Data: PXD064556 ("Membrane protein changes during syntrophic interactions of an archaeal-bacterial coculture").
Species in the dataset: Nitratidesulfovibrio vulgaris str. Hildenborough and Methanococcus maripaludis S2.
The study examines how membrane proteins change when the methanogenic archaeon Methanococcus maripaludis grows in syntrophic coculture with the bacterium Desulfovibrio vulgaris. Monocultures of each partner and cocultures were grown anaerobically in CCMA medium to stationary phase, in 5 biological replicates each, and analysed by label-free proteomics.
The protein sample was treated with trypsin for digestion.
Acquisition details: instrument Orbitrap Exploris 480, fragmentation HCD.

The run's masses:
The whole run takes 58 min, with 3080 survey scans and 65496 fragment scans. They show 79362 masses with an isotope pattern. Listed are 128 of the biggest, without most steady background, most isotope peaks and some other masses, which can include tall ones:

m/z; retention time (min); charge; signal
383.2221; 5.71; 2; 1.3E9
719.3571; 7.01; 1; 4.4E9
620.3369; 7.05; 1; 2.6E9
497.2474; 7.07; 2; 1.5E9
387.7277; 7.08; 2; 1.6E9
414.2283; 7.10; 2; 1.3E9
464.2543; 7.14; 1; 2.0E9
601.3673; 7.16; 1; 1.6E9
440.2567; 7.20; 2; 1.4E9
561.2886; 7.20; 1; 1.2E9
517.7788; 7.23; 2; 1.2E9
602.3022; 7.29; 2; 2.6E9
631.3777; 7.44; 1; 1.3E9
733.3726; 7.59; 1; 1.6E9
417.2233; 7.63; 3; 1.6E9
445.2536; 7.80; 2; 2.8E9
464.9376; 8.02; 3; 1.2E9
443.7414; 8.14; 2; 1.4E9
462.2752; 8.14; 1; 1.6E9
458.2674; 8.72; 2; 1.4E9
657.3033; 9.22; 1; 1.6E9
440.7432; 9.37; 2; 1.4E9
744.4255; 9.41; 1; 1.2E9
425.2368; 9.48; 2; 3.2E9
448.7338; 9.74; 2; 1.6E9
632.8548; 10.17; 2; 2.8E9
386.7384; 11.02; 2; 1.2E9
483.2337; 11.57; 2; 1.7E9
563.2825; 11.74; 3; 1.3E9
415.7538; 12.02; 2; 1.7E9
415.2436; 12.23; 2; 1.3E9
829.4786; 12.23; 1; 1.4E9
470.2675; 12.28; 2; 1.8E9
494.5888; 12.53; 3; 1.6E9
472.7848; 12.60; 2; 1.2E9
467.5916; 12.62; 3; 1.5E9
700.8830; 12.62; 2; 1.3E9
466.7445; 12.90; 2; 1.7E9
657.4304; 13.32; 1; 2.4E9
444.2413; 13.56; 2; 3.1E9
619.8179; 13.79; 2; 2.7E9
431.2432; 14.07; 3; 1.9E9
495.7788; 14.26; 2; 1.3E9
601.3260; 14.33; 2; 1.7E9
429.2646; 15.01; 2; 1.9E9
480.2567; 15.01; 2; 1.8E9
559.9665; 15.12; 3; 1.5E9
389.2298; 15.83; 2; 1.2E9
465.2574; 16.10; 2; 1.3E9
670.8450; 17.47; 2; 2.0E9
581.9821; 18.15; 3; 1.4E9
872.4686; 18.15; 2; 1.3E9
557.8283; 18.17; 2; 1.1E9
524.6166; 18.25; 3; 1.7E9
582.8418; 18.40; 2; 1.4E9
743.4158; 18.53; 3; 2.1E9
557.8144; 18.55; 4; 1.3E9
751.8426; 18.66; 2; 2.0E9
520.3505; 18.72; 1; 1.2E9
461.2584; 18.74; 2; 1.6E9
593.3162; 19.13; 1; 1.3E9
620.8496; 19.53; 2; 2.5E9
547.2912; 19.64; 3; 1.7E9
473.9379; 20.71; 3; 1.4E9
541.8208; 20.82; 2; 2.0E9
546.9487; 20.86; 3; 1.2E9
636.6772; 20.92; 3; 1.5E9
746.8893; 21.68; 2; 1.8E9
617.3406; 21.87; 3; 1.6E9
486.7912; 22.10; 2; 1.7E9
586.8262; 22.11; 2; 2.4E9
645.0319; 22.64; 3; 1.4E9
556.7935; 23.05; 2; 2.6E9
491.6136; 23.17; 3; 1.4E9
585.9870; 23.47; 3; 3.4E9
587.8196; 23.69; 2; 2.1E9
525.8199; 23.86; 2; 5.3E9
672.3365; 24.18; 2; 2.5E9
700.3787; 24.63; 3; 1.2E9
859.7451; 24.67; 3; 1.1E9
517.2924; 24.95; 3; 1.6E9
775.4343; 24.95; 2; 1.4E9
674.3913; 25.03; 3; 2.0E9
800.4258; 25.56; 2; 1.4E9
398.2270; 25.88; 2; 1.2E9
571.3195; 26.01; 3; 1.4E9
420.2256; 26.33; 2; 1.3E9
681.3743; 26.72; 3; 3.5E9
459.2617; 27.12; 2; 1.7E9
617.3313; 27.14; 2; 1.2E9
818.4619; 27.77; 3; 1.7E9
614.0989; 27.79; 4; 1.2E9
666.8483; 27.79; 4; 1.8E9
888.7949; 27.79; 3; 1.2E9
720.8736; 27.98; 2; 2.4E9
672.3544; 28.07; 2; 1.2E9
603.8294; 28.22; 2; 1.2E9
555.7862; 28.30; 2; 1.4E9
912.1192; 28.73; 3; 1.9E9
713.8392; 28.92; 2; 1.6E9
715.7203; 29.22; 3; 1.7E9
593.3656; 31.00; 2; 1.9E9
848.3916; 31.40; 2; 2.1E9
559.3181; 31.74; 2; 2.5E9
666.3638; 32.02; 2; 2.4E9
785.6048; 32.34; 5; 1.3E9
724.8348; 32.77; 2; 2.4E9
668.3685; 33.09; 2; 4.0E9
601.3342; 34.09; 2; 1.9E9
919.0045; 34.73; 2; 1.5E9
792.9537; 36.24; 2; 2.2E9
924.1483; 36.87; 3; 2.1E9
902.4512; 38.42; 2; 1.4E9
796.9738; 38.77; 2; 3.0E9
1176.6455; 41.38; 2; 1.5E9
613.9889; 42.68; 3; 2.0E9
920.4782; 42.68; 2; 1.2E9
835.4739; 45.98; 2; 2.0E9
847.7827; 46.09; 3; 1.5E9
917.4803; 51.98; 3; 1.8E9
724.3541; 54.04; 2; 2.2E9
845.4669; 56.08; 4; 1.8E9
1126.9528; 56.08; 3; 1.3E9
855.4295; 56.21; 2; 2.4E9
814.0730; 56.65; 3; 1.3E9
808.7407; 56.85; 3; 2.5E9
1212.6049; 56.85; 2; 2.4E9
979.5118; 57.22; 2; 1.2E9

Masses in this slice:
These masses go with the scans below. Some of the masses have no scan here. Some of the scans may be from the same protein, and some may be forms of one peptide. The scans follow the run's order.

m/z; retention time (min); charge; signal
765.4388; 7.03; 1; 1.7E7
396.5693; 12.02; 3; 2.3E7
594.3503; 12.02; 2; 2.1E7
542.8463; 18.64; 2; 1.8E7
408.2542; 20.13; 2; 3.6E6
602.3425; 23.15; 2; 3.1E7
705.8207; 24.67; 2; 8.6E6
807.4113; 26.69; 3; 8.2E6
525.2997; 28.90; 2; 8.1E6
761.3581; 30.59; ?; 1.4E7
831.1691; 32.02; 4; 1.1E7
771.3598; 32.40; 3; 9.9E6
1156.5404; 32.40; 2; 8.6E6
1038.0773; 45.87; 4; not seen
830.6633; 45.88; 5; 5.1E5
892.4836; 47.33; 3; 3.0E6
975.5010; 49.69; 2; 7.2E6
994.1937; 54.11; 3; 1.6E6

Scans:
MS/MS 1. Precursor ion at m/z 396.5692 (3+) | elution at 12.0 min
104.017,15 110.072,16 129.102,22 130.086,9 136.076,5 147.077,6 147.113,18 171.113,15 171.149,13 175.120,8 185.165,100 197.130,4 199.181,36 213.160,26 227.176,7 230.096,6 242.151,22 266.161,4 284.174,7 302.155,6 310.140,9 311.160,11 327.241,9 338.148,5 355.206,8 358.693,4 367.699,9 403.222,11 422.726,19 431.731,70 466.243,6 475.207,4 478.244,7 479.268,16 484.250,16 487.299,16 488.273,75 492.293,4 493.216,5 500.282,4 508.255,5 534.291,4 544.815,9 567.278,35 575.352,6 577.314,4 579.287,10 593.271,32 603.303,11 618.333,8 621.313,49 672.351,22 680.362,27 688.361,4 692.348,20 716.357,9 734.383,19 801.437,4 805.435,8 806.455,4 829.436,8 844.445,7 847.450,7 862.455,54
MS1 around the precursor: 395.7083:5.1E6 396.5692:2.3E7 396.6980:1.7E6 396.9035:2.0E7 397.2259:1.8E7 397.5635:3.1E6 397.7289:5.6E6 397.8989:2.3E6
Proposed sequence: VIIGAIHEAHK
Probability correct: 0.50
Competing matches: VILGAIHEAHK 0.50
Source protein: Archaeal Lon protease (lon, Q6LY07)
Peak assignments, assuming the first: 110.072 is immonium H; 129.102 is y1-H2O+; 130.086 is y1-NH3+; 147.113 is y1+; 171.113 is internal IG; 185.165 is a2+; 199.181 is internal II-CO; 213.160 is b2+; 227.176 is internal II; 242.151 is internal IGA; 266.161 is y2-H2O+; 284.174 is y2+; 302.155 is y5-H2O++; 311.160 is y5++; 338.148 is internal HEA; 355.206 is y3+; 358.693 is y6-H2O++; 367.699 is y6++; 403.222 is y7++; 422.726 is y8-H2O++; 431.731 is y8++; 466.243 is y4-H2O+; 475.207 is internal HEAH; 479.268 is y9-H2O++; 484.250 is y4+; 488.273 is y9++; 544.815 is y10++; 603.303 is y5-H2O+; 621.313 is y5+; 805.435 is y7+; 844.445 is y8-H2O+; 862.455 is y8+

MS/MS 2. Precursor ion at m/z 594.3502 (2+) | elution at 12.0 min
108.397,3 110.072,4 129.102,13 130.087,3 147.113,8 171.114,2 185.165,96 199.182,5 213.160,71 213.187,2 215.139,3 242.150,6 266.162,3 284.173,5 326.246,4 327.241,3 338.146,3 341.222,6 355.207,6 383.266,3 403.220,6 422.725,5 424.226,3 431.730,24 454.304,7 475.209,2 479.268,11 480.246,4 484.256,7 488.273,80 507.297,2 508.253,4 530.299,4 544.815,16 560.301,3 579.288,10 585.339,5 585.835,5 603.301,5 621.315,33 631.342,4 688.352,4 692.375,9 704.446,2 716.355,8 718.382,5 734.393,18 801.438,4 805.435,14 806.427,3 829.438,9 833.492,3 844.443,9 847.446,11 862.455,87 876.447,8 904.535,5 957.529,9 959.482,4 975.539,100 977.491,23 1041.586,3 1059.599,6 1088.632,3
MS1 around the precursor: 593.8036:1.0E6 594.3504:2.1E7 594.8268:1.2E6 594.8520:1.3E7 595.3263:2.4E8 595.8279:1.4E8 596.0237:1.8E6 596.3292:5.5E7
Proposed sequence: VIIGAIHEAHK
Probability correct: 0.50
Competing matches: VILGAIHEAHK 0.50
Source protein: Archaeal Lon protease (lon, Q6LY07)
Peak assignments, assuming the first: 110.072 is immonium H; 129.102 is y1-H2O+; 130.087 is y1-NH3+; 147.113 is y1+; 171.114 is internal IG; 185.165 is a2+; 213.160 is b2+; 242.150 is internal IGA; 266.162 is y2-H2O+; 284.173 is y2+; 326.246 is b3+; 338.146 is internal HEA; 355.207 is y3+; 383.266 is b4+; 403.220 is y7++; 422.725 is y8-H2O++; 431.730 is y8++; 454.304 is b5+; 475.209 is internal HEAH; 479.268 is y9-H2O++; 484.256 is y4+; 488.273 is y9++; 544.815 is y10++; 585.339 is precursor-H2O++; 585.835 is precursor-NH3++; 603.301 is y5-H2O+; 621.315 is y5+; 704.446 is b7+; 734.393 is y6+; 805.435 is y7+; 833.492 is b8+; 844.443 is y8-H2O+; 862.455 is y8+; 904.535 is b9+; 957.529 is y9-H2O+; 975.539 is y9+; 1041.586 is b10+; 1088.632 is y10+
Probably mixed in: VITGTSAAAEAAK, 2+, precursor 595.33. Ions: 560.301 is y6+; 631.342 is y7+; 876.447 is y10+; 977.491 is y11+

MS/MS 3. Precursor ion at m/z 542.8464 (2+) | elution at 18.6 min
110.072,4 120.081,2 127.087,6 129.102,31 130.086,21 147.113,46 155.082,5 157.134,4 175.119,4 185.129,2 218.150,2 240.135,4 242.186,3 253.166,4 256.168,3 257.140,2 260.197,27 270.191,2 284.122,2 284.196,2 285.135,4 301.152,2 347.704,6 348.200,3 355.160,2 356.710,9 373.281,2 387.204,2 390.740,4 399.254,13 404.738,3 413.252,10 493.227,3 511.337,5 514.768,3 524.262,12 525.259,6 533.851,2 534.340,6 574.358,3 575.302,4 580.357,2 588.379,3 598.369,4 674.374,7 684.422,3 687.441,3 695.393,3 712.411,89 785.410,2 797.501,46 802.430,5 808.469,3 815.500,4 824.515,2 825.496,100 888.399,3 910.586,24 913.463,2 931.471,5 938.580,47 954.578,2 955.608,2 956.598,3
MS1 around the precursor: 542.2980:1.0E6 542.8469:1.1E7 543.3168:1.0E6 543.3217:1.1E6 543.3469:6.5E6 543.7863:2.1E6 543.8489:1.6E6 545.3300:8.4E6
Proposed sequence: LRQLSNIIK
Probability correct: 0.99
Competing matches: none found
Source protein: Archaeal Lon protease (lon, Q6LY07)
Peak assignments: 129.102 is y1-H2O+; 130.086 is y1-NH3+; 147.113 is y1+; 242.186 is y2-H2O+; 253.166 is b2-NH3+; 260.197 is y2+; 270.191 is b2+; 347.704 is b6-H2O++; 348.200 is b6-NH3++; 356.710 is b6++; 373.281 is y3+; 404.738 is b7-NH3++; 413.252 is b7++; 511.337 is b4+; 574.358 is y5+; 580.357 is b5-H2O+; 598.369 is b5+; 687.441 is y6+; 712.411 is b6+; 797.501 is a7+; 808.469 is b7-NH3+; 815.500 is y7+; 825.496 is b7+; 910.586 is a8+; 938.580 is b8+; 954.578 is y8-NH3+

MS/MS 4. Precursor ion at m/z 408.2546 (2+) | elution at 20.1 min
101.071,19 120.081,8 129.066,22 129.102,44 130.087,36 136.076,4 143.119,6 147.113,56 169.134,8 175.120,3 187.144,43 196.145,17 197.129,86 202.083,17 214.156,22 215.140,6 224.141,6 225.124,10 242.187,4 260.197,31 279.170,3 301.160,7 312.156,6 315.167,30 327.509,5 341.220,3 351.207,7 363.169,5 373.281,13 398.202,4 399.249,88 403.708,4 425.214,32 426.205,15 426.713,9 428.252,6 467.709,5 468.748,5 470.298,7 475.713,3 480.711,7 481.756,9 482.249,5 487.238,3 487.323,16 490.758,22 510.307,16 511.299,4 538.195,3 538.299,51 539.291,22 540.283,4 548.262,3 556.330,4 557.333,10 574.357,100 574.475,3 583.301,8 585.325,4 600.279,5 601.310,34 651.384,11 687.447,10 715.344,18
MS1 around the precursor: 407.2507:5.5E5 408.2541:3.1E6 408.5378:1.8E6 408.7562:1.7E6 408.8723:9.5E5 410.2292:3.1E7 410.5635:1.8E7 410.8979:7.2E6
Compared with scan 3, the neutral mass is about 269.18 Da lighter. Recurring here: scan 3's y1+, y2+, y3+, y5+ and y6+.
Proposed sequence: QLSNIIK
Probability correct: 0.98
Competing matches: none found
Source protein: Archaeal Lon protease (lon, Q6LY07)
Peak assignments: 101.071 is a1+; 129.102 is y1-H2O+; 130.087 is y1-NH3+; 147.113 is y1+; 202.083 is internal SN; 214.156 is a2+; 224.141 is b2-H2O+; 225.124 is b2-NH3+; 242.187 is y2-H2O+; 260.197 is y2+; 279.170 is y5-NH3++; 312.156 is b3-NH3+; 315.167 is internal LSN; 341.220 is internal NII; 373.281 is y3+; 399.249 is precursor-H2O++; 425.214 is b4-H2O+; 428.252 is internal LSNI; 470.298 is y4-NH3+; 487.323 is y4+; 538.299 is b5-H2O+; 557.333 is y5-NH3+; 574.357 is y5+; 651.384 is b6-H2O+; 687.447 is y6+

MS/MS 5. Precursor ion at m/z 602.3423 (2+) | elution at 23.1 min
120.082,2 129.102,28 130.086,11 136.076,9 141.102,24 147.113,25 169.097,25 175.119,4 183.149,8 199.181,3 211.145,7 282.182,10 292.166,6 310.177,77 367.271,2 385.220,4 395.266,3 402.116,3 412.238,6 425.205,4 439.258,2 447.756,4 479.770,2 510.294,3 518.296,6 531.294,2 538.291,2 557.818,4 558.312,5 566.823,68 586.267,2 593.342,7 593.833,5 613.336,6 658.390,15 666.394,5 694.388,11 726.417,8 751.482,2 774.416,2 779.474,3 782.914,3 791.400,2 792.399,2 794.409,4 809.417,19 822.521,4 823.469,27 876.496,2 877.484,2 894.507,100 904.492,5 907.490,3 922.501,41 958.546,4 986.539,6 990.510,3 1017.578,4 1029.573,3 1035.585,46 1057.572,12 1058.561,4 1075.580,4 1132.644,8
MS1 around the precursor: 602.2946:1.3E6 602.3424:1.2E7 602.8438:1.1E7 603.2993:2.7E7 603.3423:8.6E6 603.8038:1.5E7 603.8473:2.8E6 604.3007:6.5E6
Proposed sequence: APLLDRIDYK
Probability correct: 0.99
Competing matches: none found
Source protein: Archaeal Lon protease (lon, Q6LY07)
Peak assignments: 129.102 is y1-H2O+; 130.086 is y1-NH3+; 136.076 is immonium Y; 141.102 is a2+; 147.113 is y1+; 169.097 is b2+; 183.149 is internal PL-CO; 211.145 is internal PL; 282.182 is b3+; 292.166 is y2-H2O+; 310.177 is y2+; 367.271 is a4+; 385.220 is internal LDR; 395.266 is b4+; 425.205 is y3+; 439.258 is internal PLLD; 447.756 is b8++; 510.294 is b5+; 518.296 is y8++; 538.291 is y4+; 557.818 is y9-H2O++; 558.312 is y9-NH3++; 566.823 is y9++; 593.342 is precursor-H2O++; 593.833 is precursor-NH3++; 666.394 is b6+; 694.388 is y5+; 751.482 is a7+; 779.474 is b7+; 791.400 is y6-H2O+; 809.417 is y6+; 876.496 is b8-H2O+; 877.484 is b8-NH3+; 894.507 is b8+; 904.492 is y7-H2O+; 922.501 is y7+; 1017.578 is y8-H2O+; 1029.573 is a9+; 1035.585 is y8+; 1057.572 is b9+; 1132.644 is y9+

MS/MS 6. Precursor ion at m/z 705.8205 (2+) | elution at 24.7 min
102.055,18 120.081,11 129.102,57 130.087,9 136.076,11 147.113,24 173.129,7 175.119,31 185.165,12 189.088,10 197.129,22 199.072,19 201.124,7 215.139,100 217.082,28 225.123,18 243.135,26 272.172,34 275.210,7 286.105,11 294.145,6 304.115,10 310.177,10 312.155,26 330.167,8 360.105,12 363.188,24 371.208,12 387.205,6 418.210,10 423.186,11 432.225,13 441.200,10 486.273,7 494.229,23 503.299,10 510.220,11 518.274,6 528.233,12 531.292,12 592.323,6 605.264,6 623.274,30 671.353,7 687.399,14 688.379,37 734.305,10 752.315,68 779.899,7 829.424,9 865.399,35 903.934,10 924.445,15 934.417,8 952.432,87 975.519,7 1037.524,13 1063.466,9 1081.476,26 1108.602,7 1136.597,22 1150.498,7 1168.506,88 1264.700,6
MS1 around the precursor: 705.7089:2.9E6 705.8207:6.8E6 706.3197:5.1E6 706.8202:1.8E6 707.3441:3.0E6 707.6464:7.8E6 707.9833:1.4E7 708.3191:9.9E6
Proposed sequence: ELSESIEEMSEK
Probability correct: 0.99
Competing matches: none found
Source protein: Archaeal Lon protease (lon, Q6LY07)
Peak assignments: 102.055 is a1+; 129.102 is y1-H2O+; 130.087 is y1-NH3+; 147.113 is y1+; 173.129 is internal LS-CO; 189.088 is internal SE-CO; 199.072 is internal SE-H2O; 201.124 is internal LS; 215.139 is a2+; 217.082 is internal SE; 225.123 is b2-H2O+; 243.135 is b2+; 286.105 is internal SES-H2O; 304.115 is internal SES; 312.155 is b3-H2O+; 330.167 is b3+; 363.188 is y3+; 441.200 is b4-H2O+; 494.229 is y4+; 528.233 is b5-H2O+; 605.264 is y5-H2O+; 623.274 is y5+; 734.305 is y6-H2O+; 752.315 is y6+; 865.399 is y7+; 934.417 is y8-H2O+; 952.432 is y8+; 1063.466 is y9-H2O+; 1081.476 is y9+; 1150.498 is y10-H2O+; 1168.506 is y10+

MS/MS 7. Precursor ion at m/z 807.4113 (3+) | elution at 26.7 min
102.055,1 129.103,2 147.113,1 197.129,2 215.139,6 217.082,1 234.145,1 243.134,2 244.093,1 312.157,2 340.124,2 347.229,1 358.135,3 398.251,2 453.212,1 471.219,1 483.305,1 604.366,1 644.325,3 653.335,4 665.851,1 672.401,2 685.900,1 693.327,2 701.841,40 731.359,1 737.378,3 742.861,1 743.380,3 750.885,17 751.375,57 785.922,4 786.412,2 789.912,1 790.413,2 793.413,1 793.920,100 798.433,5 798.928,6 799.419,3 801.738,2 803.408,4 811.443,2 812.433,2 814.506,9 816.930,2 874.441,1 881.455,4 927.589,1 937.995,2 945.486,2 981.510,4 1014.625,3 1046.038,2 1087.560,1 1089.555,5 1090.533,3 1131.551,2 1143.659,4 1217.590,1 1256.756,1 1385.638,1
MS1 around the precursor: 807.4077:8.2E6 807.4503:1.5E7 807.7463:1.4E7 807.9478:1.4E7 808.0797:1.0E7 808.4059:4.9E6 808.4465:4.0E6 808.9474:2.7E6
Proposed sequence: ELSESIEEMSEKEVKPEVTVK
Probability correct: 0.90
Competing matches: none found
Source protein: Archaeal Lon protease (lon, Q6LY07)
Peak assignments: 102.055 is a1+; 129.103 is y1-H2O+; 147.113 is y1+; 215.139 is a2+; 243.134 is b2+; 312.157 is b3-H2O+; 347.229 is y3+; 672.401 is y6+; 801.738 is precursor-NH3+++; 816.930 is y14++; 881.455 is y15++; 937.995 is y16++; 981.510 is y17++; 1046.038 is y18++; 1089.555 is y19++
Probably mixed in: ENNLESIPIKELSK, 2+, precursor 807.45. Ions: 234.145 is y2+; 244.093 is b2+; 358.135 is b3+; 471.219 is b4+; 604.366 is y5+; 814.506 is y7+; 927.589 is y8+; 1014.625 is y9+; 1143.659 is y10+; 1256.756 is y11+

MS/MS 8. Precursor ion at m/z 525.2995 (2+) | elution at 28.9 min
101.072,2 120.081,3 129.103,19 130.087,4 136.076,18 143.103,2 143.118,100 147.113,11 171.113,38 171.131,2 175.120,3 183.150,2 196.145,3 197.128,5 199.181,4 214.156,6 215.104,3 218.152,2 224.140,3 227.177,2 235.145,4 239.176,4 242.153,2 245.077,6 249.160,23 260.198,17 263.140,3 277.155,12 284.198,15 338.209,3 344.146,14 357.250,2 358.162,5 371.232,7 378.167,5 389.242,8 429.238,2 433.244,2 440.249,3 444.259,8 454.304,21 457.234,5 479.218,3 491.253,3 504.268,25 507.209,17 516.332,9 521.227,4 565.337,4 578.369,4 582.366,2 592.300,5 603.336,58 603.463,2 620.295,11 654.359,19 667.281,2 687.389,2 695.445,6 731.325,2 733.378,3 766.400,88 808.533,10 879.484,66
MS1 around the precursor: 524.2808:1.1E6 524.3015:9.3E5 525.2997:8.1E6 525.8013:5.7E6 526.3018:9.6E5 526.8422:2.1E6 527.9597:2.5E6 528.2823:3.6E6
Proposed sequence: GILYVDEIK
Probability correct: 0.99
Competing matches: none found
Source protein: Archaeal Lon protease (lon, Q6LY07)
Peak assignments: 129.103 is y1-H2O+; 130.087 is y1-NH3+; 136.076 is immonium Y; 143.118 is a2+; 147.113 is y1+; 171.113 is b2+; 199.181 is internal IL-CO; 215.104 is internal VD; 227.177 is internal IL; 235.145 is internal YV-CO; 245.077 is internal DE; 249.160 is internal LY-CO; 260.198 is y2+; 263.140 is internal YV; 277.155 is internal LY; 284.198 is b3+; 344.146 is internal VDE; 358.162 is internal DEI; 371.232 is y3-H2O+; 378.167 is internal YVD; 389.242 is y3+; 440.249 is y7++; 457.234 is internal VDEI; 491.253 is internal LYVD; 504.268 is y4+; 507.209 is internal YVDE; 603.336 is y5+; 766.400 is y6+; 879.484 is y7+

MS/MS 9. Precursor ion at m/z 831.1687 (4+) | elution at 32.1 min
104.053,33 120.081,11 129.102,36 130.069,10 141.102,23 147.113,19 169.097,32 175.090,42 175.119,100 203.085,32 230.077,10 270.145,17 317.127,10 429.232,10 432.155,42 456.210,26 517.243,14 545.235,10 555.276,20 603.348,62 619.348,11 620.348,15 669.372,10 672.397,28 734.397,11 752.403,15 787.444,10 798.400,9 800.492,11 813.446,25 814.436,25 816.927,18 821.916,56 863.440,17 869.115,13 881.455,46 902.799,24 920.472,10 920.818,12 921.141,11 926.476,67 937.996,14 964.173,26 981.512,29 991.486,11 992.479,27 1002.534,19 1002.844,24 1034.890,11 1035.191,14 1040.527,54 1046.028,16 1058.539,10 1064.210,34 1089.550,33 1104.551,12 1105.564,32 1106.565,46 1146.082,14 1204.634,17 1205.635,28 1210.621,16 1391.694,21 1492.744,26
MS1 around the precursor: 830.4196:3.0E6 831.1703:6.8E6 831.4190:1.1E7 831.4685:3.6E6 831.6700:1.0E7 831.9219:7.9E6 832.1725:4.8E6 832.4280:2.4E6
Compared with scan 7, this peptide measures about 901.43 Da heavier. The peaks in common include scan 7's y1+, y6+, y14++, y15++, y16++, y17++, y18++ and y19++.
Proposed sequence: MANDIATGKELSESIEEMSEKEVKPEVTVK
Probability correct: 0.99
Competing matches: none found
Source protein: Archaeal Lon protease (lon, Q6LY07)
Peak assignments: 104.053 is immonium M; 129.102 is y1-H2O+; 147.113 is y1+; 175.090 is a2+; 203.085 is b2+; 230.077 is internal ND; 317.127 is b3+; 429.232 is internal EVTV; 432.155 is b4+; 517.243 is a5+; 545.235 is b5+; 672.397 is y6+; 752.403 is y13++; 800.492 is y7+; 816.927 is y14++; 869.115 is y23+++; 881.455 is y15++; 902.799 is y24+++; 926.476 is y25+++; 937.996 is y16++; 964.173 is y26+++; 981.512 is y17++; 992.479 is b27+++; 1040.527 is y28+++; 1046.028 is y18++; 1064.210 is y29+++; 1089.550 is y19++; 1146.082 is y20++; 1210.621 is y21++

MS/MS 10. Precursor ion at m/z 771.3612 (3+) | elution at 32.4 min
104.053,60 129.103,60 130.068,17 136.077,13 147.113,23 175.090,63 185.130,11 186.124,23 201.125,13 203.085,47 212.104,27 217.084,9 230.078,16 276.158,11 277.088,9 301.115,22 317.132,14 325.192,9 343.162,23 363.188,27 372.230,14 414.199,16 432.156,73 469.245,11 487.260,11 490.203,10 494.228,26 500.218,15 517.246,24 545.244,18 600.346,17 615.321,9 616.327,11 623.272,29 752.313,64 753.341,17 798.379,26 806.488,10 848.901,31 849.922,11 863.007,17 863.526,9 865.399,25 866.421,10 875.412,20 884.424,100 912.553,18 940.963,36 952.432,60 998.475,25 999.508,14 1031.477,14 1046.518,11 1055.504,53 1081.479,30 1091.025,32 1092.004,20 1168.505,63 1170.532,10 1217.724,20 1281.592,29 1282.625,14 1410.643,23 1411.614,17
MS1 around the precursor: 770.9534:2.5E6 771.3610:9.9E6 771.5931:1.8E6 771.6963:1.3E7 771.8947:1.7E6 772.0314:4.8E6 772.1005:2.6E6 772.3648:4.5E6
Compared with scan 6, the neutral mass is about 901.44 Da heavier. Shared peaks include that scan's y3+, y4+, y5+, y6+, y7+, y8+, y9+ and y10+.
Proposed sequence: MANDIATGKELSESIEEMSEK
Probability correct: 0.99
Competing matches: none found
Source protein: Archaeal Lon protease (lon, Q6LY07)
Peak assignments: 104.053 is immonium M; 129.103 is y1-H2O+; 130.068 is y2-NH3++; 147.113 is y1+; 175.090 is a2+; 185.130 is internal IA; 186.124 is internal GK; 201.125 is internal LS; 203.085 is b2+; 217.084 is internal SE; 230.078 is internal ND; 276.158 is y2+; 301.115 is internal AND; 317.132 is b3+; 343.162 is internal NDI; 363.188 is y3+; 414.199 is internal ANDI; 432.156 is b4+; 494.228 is y4+; 517.246 is a5+; 545.244 is b5+; 623.272 is y5+; 752.313 is y6+; 798.379 is y14++; 848.901 is y15++; 865.399 is y7+; 875.412 is y16-H2O++; 884.424 is y16++; 940.963 is y17++; 952.432 is y8+; 998.475 is y18++; 1031.477 is b10+; 1055.504 is y19++; 1081.479 is y9+; 1091.025 is y20++; 1168.505 is y10+; 1281.592 is y11+; 1410.643 is y12+

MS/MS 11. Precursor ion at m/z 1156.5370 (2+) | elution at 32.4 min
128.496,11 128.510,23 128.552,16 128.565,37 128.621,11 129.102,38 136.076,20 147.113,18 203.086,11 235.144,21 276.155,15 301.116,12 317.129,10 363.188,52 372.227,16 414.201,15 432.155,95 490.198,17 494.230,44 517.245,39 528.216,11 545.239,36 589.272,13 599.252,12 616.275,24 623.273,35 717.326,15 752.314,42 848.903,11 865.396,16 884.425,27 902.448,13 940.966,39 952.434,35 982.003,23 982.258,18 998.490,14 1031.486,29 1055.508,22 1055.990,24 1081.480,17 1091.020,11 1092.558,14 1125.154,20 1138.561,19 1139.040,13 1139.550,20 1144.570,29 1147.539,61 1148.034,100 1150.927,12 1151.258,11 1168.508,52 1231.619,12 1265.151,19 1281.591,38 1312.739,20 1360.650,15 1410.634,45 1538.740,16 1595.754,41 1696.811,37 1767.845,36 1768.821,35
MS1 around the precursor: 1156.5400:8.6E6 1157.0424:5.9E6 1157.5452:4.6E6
Same neutral mass as scan 10, in a different charge state and at about the same time. The peaks in common include that scan's y11+, y12+, y15++, y16++, y17++, y18++, y19++ and y20++.
Proposed sequence: MANDIATGKELSESIEEMSEK
Probability correct: 0.99
Competing matches: none found
Source protein: Archaeal Lon protease (lon, Q6LY07)
Peak assignments: 129.102 is y1-H2O+; 147.113 is y1+; 203.086 is b2+; 276.155 is y2+; 301.116 is internal AND; 317.129 is b3+; 363.188 is y3+; 414.201 is internal ANDI; 432.155 is b4+; 494.230 is y4+; 517.245 is a5+; 528.216 is b5-NH3+; 545.239 is b5+; 599.252 is b6-NH3+; 616.275 is b6+; 623.273 is y5+; 717.326 is b7+; 752.314 is y6+; 848.903 is y15++; 865.396 is y7+; 884.425 is y16++; 902.448 is b9+; 940.966 is y17++; 952.434 is y8+; 998.490 is y18++; 1031.486 is b10+; 1055.508 is y19++; 1081.480 is y9+; 1091.020 is y20++; 1144.570 is b11+; 1147.539 is precursor-H2O++; 1148.034 is precursor-NH3++; 1168.508 is y10+; 1281.591 is y11+; 1360.650 is b13+; 1410.634 is y12+; 1538.740 is y13+; 1595.754 is y14+; 1696.811 is y15+; 1767.845 is y16+

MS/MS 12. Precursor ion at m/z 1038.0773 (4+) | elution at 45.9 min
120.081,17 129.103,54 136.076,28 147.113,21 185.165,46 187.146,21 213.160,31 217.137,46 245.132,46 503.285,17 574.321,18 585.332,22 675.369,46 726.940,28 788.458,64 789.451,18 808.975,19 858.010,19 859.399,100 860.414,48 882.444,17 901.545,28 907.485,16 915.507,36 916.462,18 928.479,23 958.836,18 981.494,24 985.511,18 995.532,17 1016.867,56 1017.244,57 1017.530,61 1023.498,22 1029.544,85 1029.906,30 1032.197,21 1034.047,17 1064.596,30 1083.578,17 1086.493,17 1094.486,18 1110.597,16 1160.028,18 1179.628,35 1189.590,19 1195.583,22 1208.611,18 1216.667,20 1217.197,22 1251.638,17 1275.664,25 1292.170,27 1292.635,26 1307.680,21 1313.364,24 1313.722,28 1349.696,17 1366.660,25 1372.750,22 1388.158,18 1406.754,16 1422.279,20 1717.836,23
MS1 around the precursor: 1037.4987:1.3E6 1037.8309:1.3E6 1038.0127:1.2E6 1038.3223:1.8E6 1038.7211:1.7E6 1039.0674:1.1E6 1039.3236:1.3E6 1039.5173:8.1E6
Proposed sequence: VIIGAIHEAHKGILYVDEIKTMPVDVQDYILTALQDK
Probability correct: 0.45
Competing matches: VILGAIHEAHKGILYVDEIKTMPVDVQDYILTALQDK 0.45
Source protein: Archaeal Lon protease (lon, Q6LY07)
Peak assignments, assuming the first: 129.103 is y1-H2O+; 136.076 is immonium Y; 147.113 is y1+; 185.165 is a2+; 213.160 is b2+; 503.285 is y4+; 574.321 is y5+; 675.369 is y6+; 726.940 is b14++; 788.458 is y7+; 858.010 is b16++; 901.545 is y8+; 915.507 is b17++; 916.462 is y16-NH3++; 1064.596 is y9+; 1083.578 is b29+++; 1179.628 is y10+; 1216.667 is b22++; 1307.680 is y11+; 1406.754 is y12+

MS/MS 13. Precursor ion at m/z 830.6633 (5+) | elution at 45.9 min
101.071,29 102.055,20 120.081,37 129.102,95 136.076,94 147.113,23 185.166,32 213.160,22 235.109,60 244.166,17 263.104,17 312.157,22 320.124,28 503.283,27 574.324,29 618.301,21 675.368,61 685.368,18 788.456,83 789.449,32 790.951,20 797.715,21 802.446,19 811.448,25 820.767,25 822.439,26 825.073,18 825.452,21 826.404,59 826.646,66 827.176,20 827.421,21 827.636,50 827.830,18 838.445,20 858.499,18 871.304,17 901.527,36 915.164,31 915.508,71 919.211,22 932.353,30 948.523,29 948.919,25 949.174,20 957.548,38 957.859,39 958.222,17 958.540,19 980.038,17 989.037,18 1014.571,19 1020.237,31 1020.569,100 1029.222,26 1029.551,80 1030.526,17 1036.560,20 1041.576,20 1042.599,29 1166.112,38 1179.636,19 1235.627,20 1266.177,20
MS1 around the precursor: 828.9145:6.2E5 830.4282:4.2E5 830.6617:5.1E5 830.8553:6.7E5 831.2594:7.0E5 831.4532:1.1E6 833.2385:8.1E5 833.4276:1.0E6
Proposed sequence: VIIGAIHEAHKGILYVDEIKTMPVDVQDYILTALQDK
Probability correct: 0.45
Competing matches: VILGAIHEAHKGILYVDEIKTMPVDVQDYILTALQDK 0.45
Source protein: Archaeal Lon protease (lon, Q6LY07)
Peak assignments, assuming the first: 101.071 is immonium Q; 102.055 is immonium E; 129.102 is y1-H2O+; 136.076 is immonium Y; 147.113 is y1+; 185.166 is a2+; 213.160 is b2+; 312.157 is internal PVD; 503.283 is y4+; 574.324 is y5+; 675.368 is y6+; 788.456 is y7+; 811.448 is b22+++; 901.527 is y8+; 915.164 is b25+++; 915.508 is b17++; 980.038 is b18++; 1029.222 is b28+++; 1029.551 is b28+++ isotope; 1030.526 is y18-H2O++; 1036.560 is b19++; 1041.576 is b10+; 1179.636 is y10+

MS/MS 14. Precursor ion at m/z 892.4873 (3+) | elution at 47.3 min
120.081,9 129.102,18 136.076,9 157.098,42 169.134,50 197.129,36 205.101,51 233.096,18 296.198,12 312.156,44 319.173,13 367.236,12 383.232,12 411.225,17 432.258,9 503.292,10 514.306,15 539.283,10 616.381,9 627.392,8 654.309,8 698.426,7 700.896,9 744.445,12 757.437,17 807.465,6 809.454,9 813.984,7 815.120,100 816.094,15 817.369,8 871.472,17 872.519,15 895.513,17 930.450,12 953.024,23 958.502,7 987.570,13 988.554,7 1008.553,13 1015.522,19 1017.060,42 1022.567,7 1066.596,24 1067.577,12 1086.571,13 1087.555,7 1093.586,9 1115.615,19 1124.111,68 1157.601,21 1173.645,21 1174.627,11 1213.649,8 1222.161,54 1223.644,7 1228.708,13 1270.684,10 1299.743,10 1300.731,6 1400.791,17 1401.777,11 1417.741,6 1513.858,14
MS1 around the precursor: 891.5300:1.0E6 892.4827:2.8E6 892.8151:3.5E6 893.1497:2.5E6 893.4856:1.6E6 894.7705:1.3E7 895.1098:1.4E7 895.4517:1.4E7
Proposed sequence: TMPVDVQDYILTALQDKQLAISGR
Probability correct: 0.90
Competing matches: none found
Source protein: Archaeal Lon protease (lon, Q6LY07)
Peak assignments: 136.076 is immonium Y; 169.134 is internal PV-CO; 197.129 is internal PV; 205.101 is a2+; 233.096 is b2+; 312.156 is internal PVD; 319.173 is y3+; 411.225 is internal PVDV; 432.258 is y4+; 503.292 is y5+; 539.283 is internal PVDVQ; 616.381 is y6+; 654.309 is internal PVDVQD; 700.896 is y13++; 744.445 is y7+; 757.437 is y14++; 813.984 is y15++; 815.120 is y22+++; 872.519 is y8+; 895.513 is y16++; 953.024 is y17++; 987.570 is y9+; 1008.553 is y18-NH3++; 1017.060 is y18++; 1066.596 is y19++; 1115.615 is y10+; 1124.111 is y20++; 1173.645 is y21++; 1213.649 is b22-H2O++; 1222.161 is y22++; 1228.708 is y11+; 1299.743 is y12+; 1400.791 is y13+; 1513.858 is y14+

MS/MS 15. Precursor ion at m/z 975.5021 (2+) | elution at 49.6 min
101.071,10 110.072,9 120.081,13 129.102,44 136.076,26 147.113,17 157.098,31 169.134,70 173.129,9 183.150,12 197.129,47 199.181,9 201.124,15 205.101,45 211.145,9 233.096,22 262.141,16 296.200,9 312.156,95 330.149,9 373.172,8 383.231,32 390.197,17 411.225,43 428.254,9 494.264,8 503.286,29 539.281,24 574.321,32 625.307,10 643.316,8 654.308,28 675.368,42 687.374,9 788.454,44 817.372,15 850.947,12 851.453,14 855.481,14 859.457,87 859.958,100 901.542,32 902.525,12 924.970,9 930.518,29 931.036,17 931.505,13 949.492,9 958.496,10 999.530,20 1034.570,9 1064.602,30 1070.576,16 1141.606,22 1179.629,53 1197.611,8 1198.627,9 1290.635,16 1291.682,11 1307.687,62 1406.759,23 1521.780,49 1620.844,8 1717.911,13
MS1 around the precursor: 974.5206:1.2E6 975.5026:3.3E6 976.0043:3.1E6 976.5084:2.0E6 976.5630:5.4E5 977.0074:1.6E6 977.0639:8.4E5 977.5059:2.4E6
Proposed sequence: TMPVDVQDYILTALQDK
Probability correct: 0.99
Competing matches: none found
Source protein: Archaeal Lon protease (lon, Q6LY07)
Peak assignments: 101.071 is immonium Q; 129.102 is y1-H2O+; 136.076 is immonium Y; 147.113 is y1+; 169.134 is internal PV-CO; 197.129 is internal PV; 205.101 is a2+; 233.096 is b2+; 262.141 is y2+; 312.156 is internal PVD; 330.149 is b3+; 373.172 is y3-NH3+; 390.197 is y3+; 411.225 is internal PVDV; 503.286 is y4+; 539.281 is internal PVDVQ; 574.321 is y5+; 625.307 is b6-H2O+; 643.316 is b6+; 654.308 is internal PVDVQD; 675.368 is y6+; 788.454 is y7+; 850.947 is y15-NH3++; 851.453 is y15-NH3++ isotope; 859.457 is y15++; 859.958 is y15++ isotope; 901.542 is y8+; 924.970 is y16++; 1064.602 is y9+; 1179.629 is y10+; 1307.687 is y11+; 1406.759 is y12+; 1521.780 is y13+; 1620.844 is y14+; 1717.911 is y15+

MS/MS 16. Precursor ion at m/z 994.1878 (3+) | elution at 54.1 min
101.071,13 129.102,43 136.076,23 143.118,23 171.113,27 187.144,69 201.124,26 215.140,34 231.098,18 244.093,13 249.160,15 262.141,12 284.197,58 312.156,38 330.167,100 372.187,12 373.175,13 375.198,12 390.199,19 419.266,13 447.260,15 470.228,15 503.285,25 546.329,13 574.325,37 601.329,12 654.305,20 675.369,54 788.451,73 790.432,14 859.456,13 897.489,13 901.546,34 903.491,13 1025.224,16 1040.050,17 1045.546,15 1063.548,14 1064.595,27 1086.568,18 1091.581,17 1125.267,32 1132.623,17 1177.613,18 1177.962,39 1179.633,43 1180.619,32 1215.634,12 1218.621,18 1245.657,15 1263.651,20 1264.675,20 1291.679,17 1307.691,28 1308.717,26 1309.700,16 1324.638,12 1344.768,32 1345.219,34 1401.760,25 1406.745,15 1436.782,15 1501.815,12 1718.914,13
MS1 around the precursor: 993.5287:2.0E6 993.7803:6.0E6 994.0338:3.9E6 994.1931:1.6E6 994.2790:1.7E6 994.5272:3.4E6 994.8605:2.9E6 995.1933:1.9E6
Against scan 15, this peptide measures about 1030.55 Da heavier. Shared peaks include scan 15's y6+, y7+, y8+, y9+, y10+, y11+, y12+ and y15++. Moved by the same mass: that scan's b2+ to 1263.651 (b11+ here).
Proposed sequence: GILYVDEIKTMPVDVQDYILTALQDK
Probability correct: 0.90
Competing matches: none found
Source protein: Archaeal Lon protease (lon, Q6LY07)
Peak assignments: 101.071 is immonium Q; 129.102 is y1-H2O+; 136.076 is immonium Y; 143.118 is a2+; 171.113 is b2+; 187.144 is internal LT-CO; 215.140 is internal LT; 244.093 is internal QD; 262.141 is y2+; 284.197 is b3+; 312.156 is internal PVD; 372.187 is y3-H2O+; 373.175 is y3-NH3+; 390.199 is y3+; 419.266 is a4+; 447.260 is b4+; 503.285 is y4+; 546.329 is b5+; 574.325 is y5+; 675.369 is y6+; 788.451 is y7+; 859.456 is y15++; 901.546 is y8+; 903.491 is b8+; 1064.595 is y9+; 1132.623 is b10+; 1179.633 is y10+; 1245.657 is b11-H2O+; 1263.651 is b11+; 1307.691 is y11+; 1406.745 is y12+

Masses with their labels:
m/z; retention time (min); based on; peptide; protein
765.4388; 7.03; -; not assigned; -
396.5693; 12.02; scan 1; VIIGAIHEAHK (I or L uncertain); lon
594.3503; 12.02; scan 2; VIIGAIHEAHK (I or L uncertain); lon
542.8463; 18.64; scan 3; LRQLSNIIK; lon
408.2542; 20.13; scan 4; QLSNIIK; lon
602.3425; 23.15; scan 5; APLLDRIDYK; lon
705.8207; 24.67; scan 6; ELSESIEEMSEK; lon
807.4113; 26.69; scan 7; ELSESIEEMSEKEVKPEVTVK; lon
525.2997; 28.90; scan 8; GILYVDEIK; lon
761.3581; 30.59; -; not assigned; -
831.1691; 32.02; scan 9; MANDIATGKELSESIEEMSEKEVKPEVTVK; lon
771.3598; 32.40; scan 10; MANDIATGKELSESIEEMSEK; lon
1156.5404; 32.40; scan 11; MANDIATGKELSESIEEMSEK; lon
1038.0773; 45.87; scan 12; VIIGAIHEAHKGILYVDEIKTMPVDVQDYILTALQDK (I or L uncertain); lon
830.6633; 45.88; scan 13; VIIGAIHEAHKGILYVDEIKTMPVDVQDYILTALQDK (I or L uncertain); lon
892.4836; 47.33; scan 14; TMPVDVQDYILTALQDKQLAISGR; lon
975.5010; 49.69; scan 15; TMPVDVQDYILTALQDK; lon
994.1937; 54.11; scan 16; GILYVDEIKTMPVDVQDYILTALQDK; lon

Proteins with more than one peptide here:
- Scans 1, 2, 3, 4, 5, 6, 7, 8, 9, 10, 11, 12, 13, 14, 15 and 16: 13 peptides of Archaeal Lon protease (lon, Q6LY07). These scans cover residues 229-272, 306-315 and 374-412 of its 692 residues.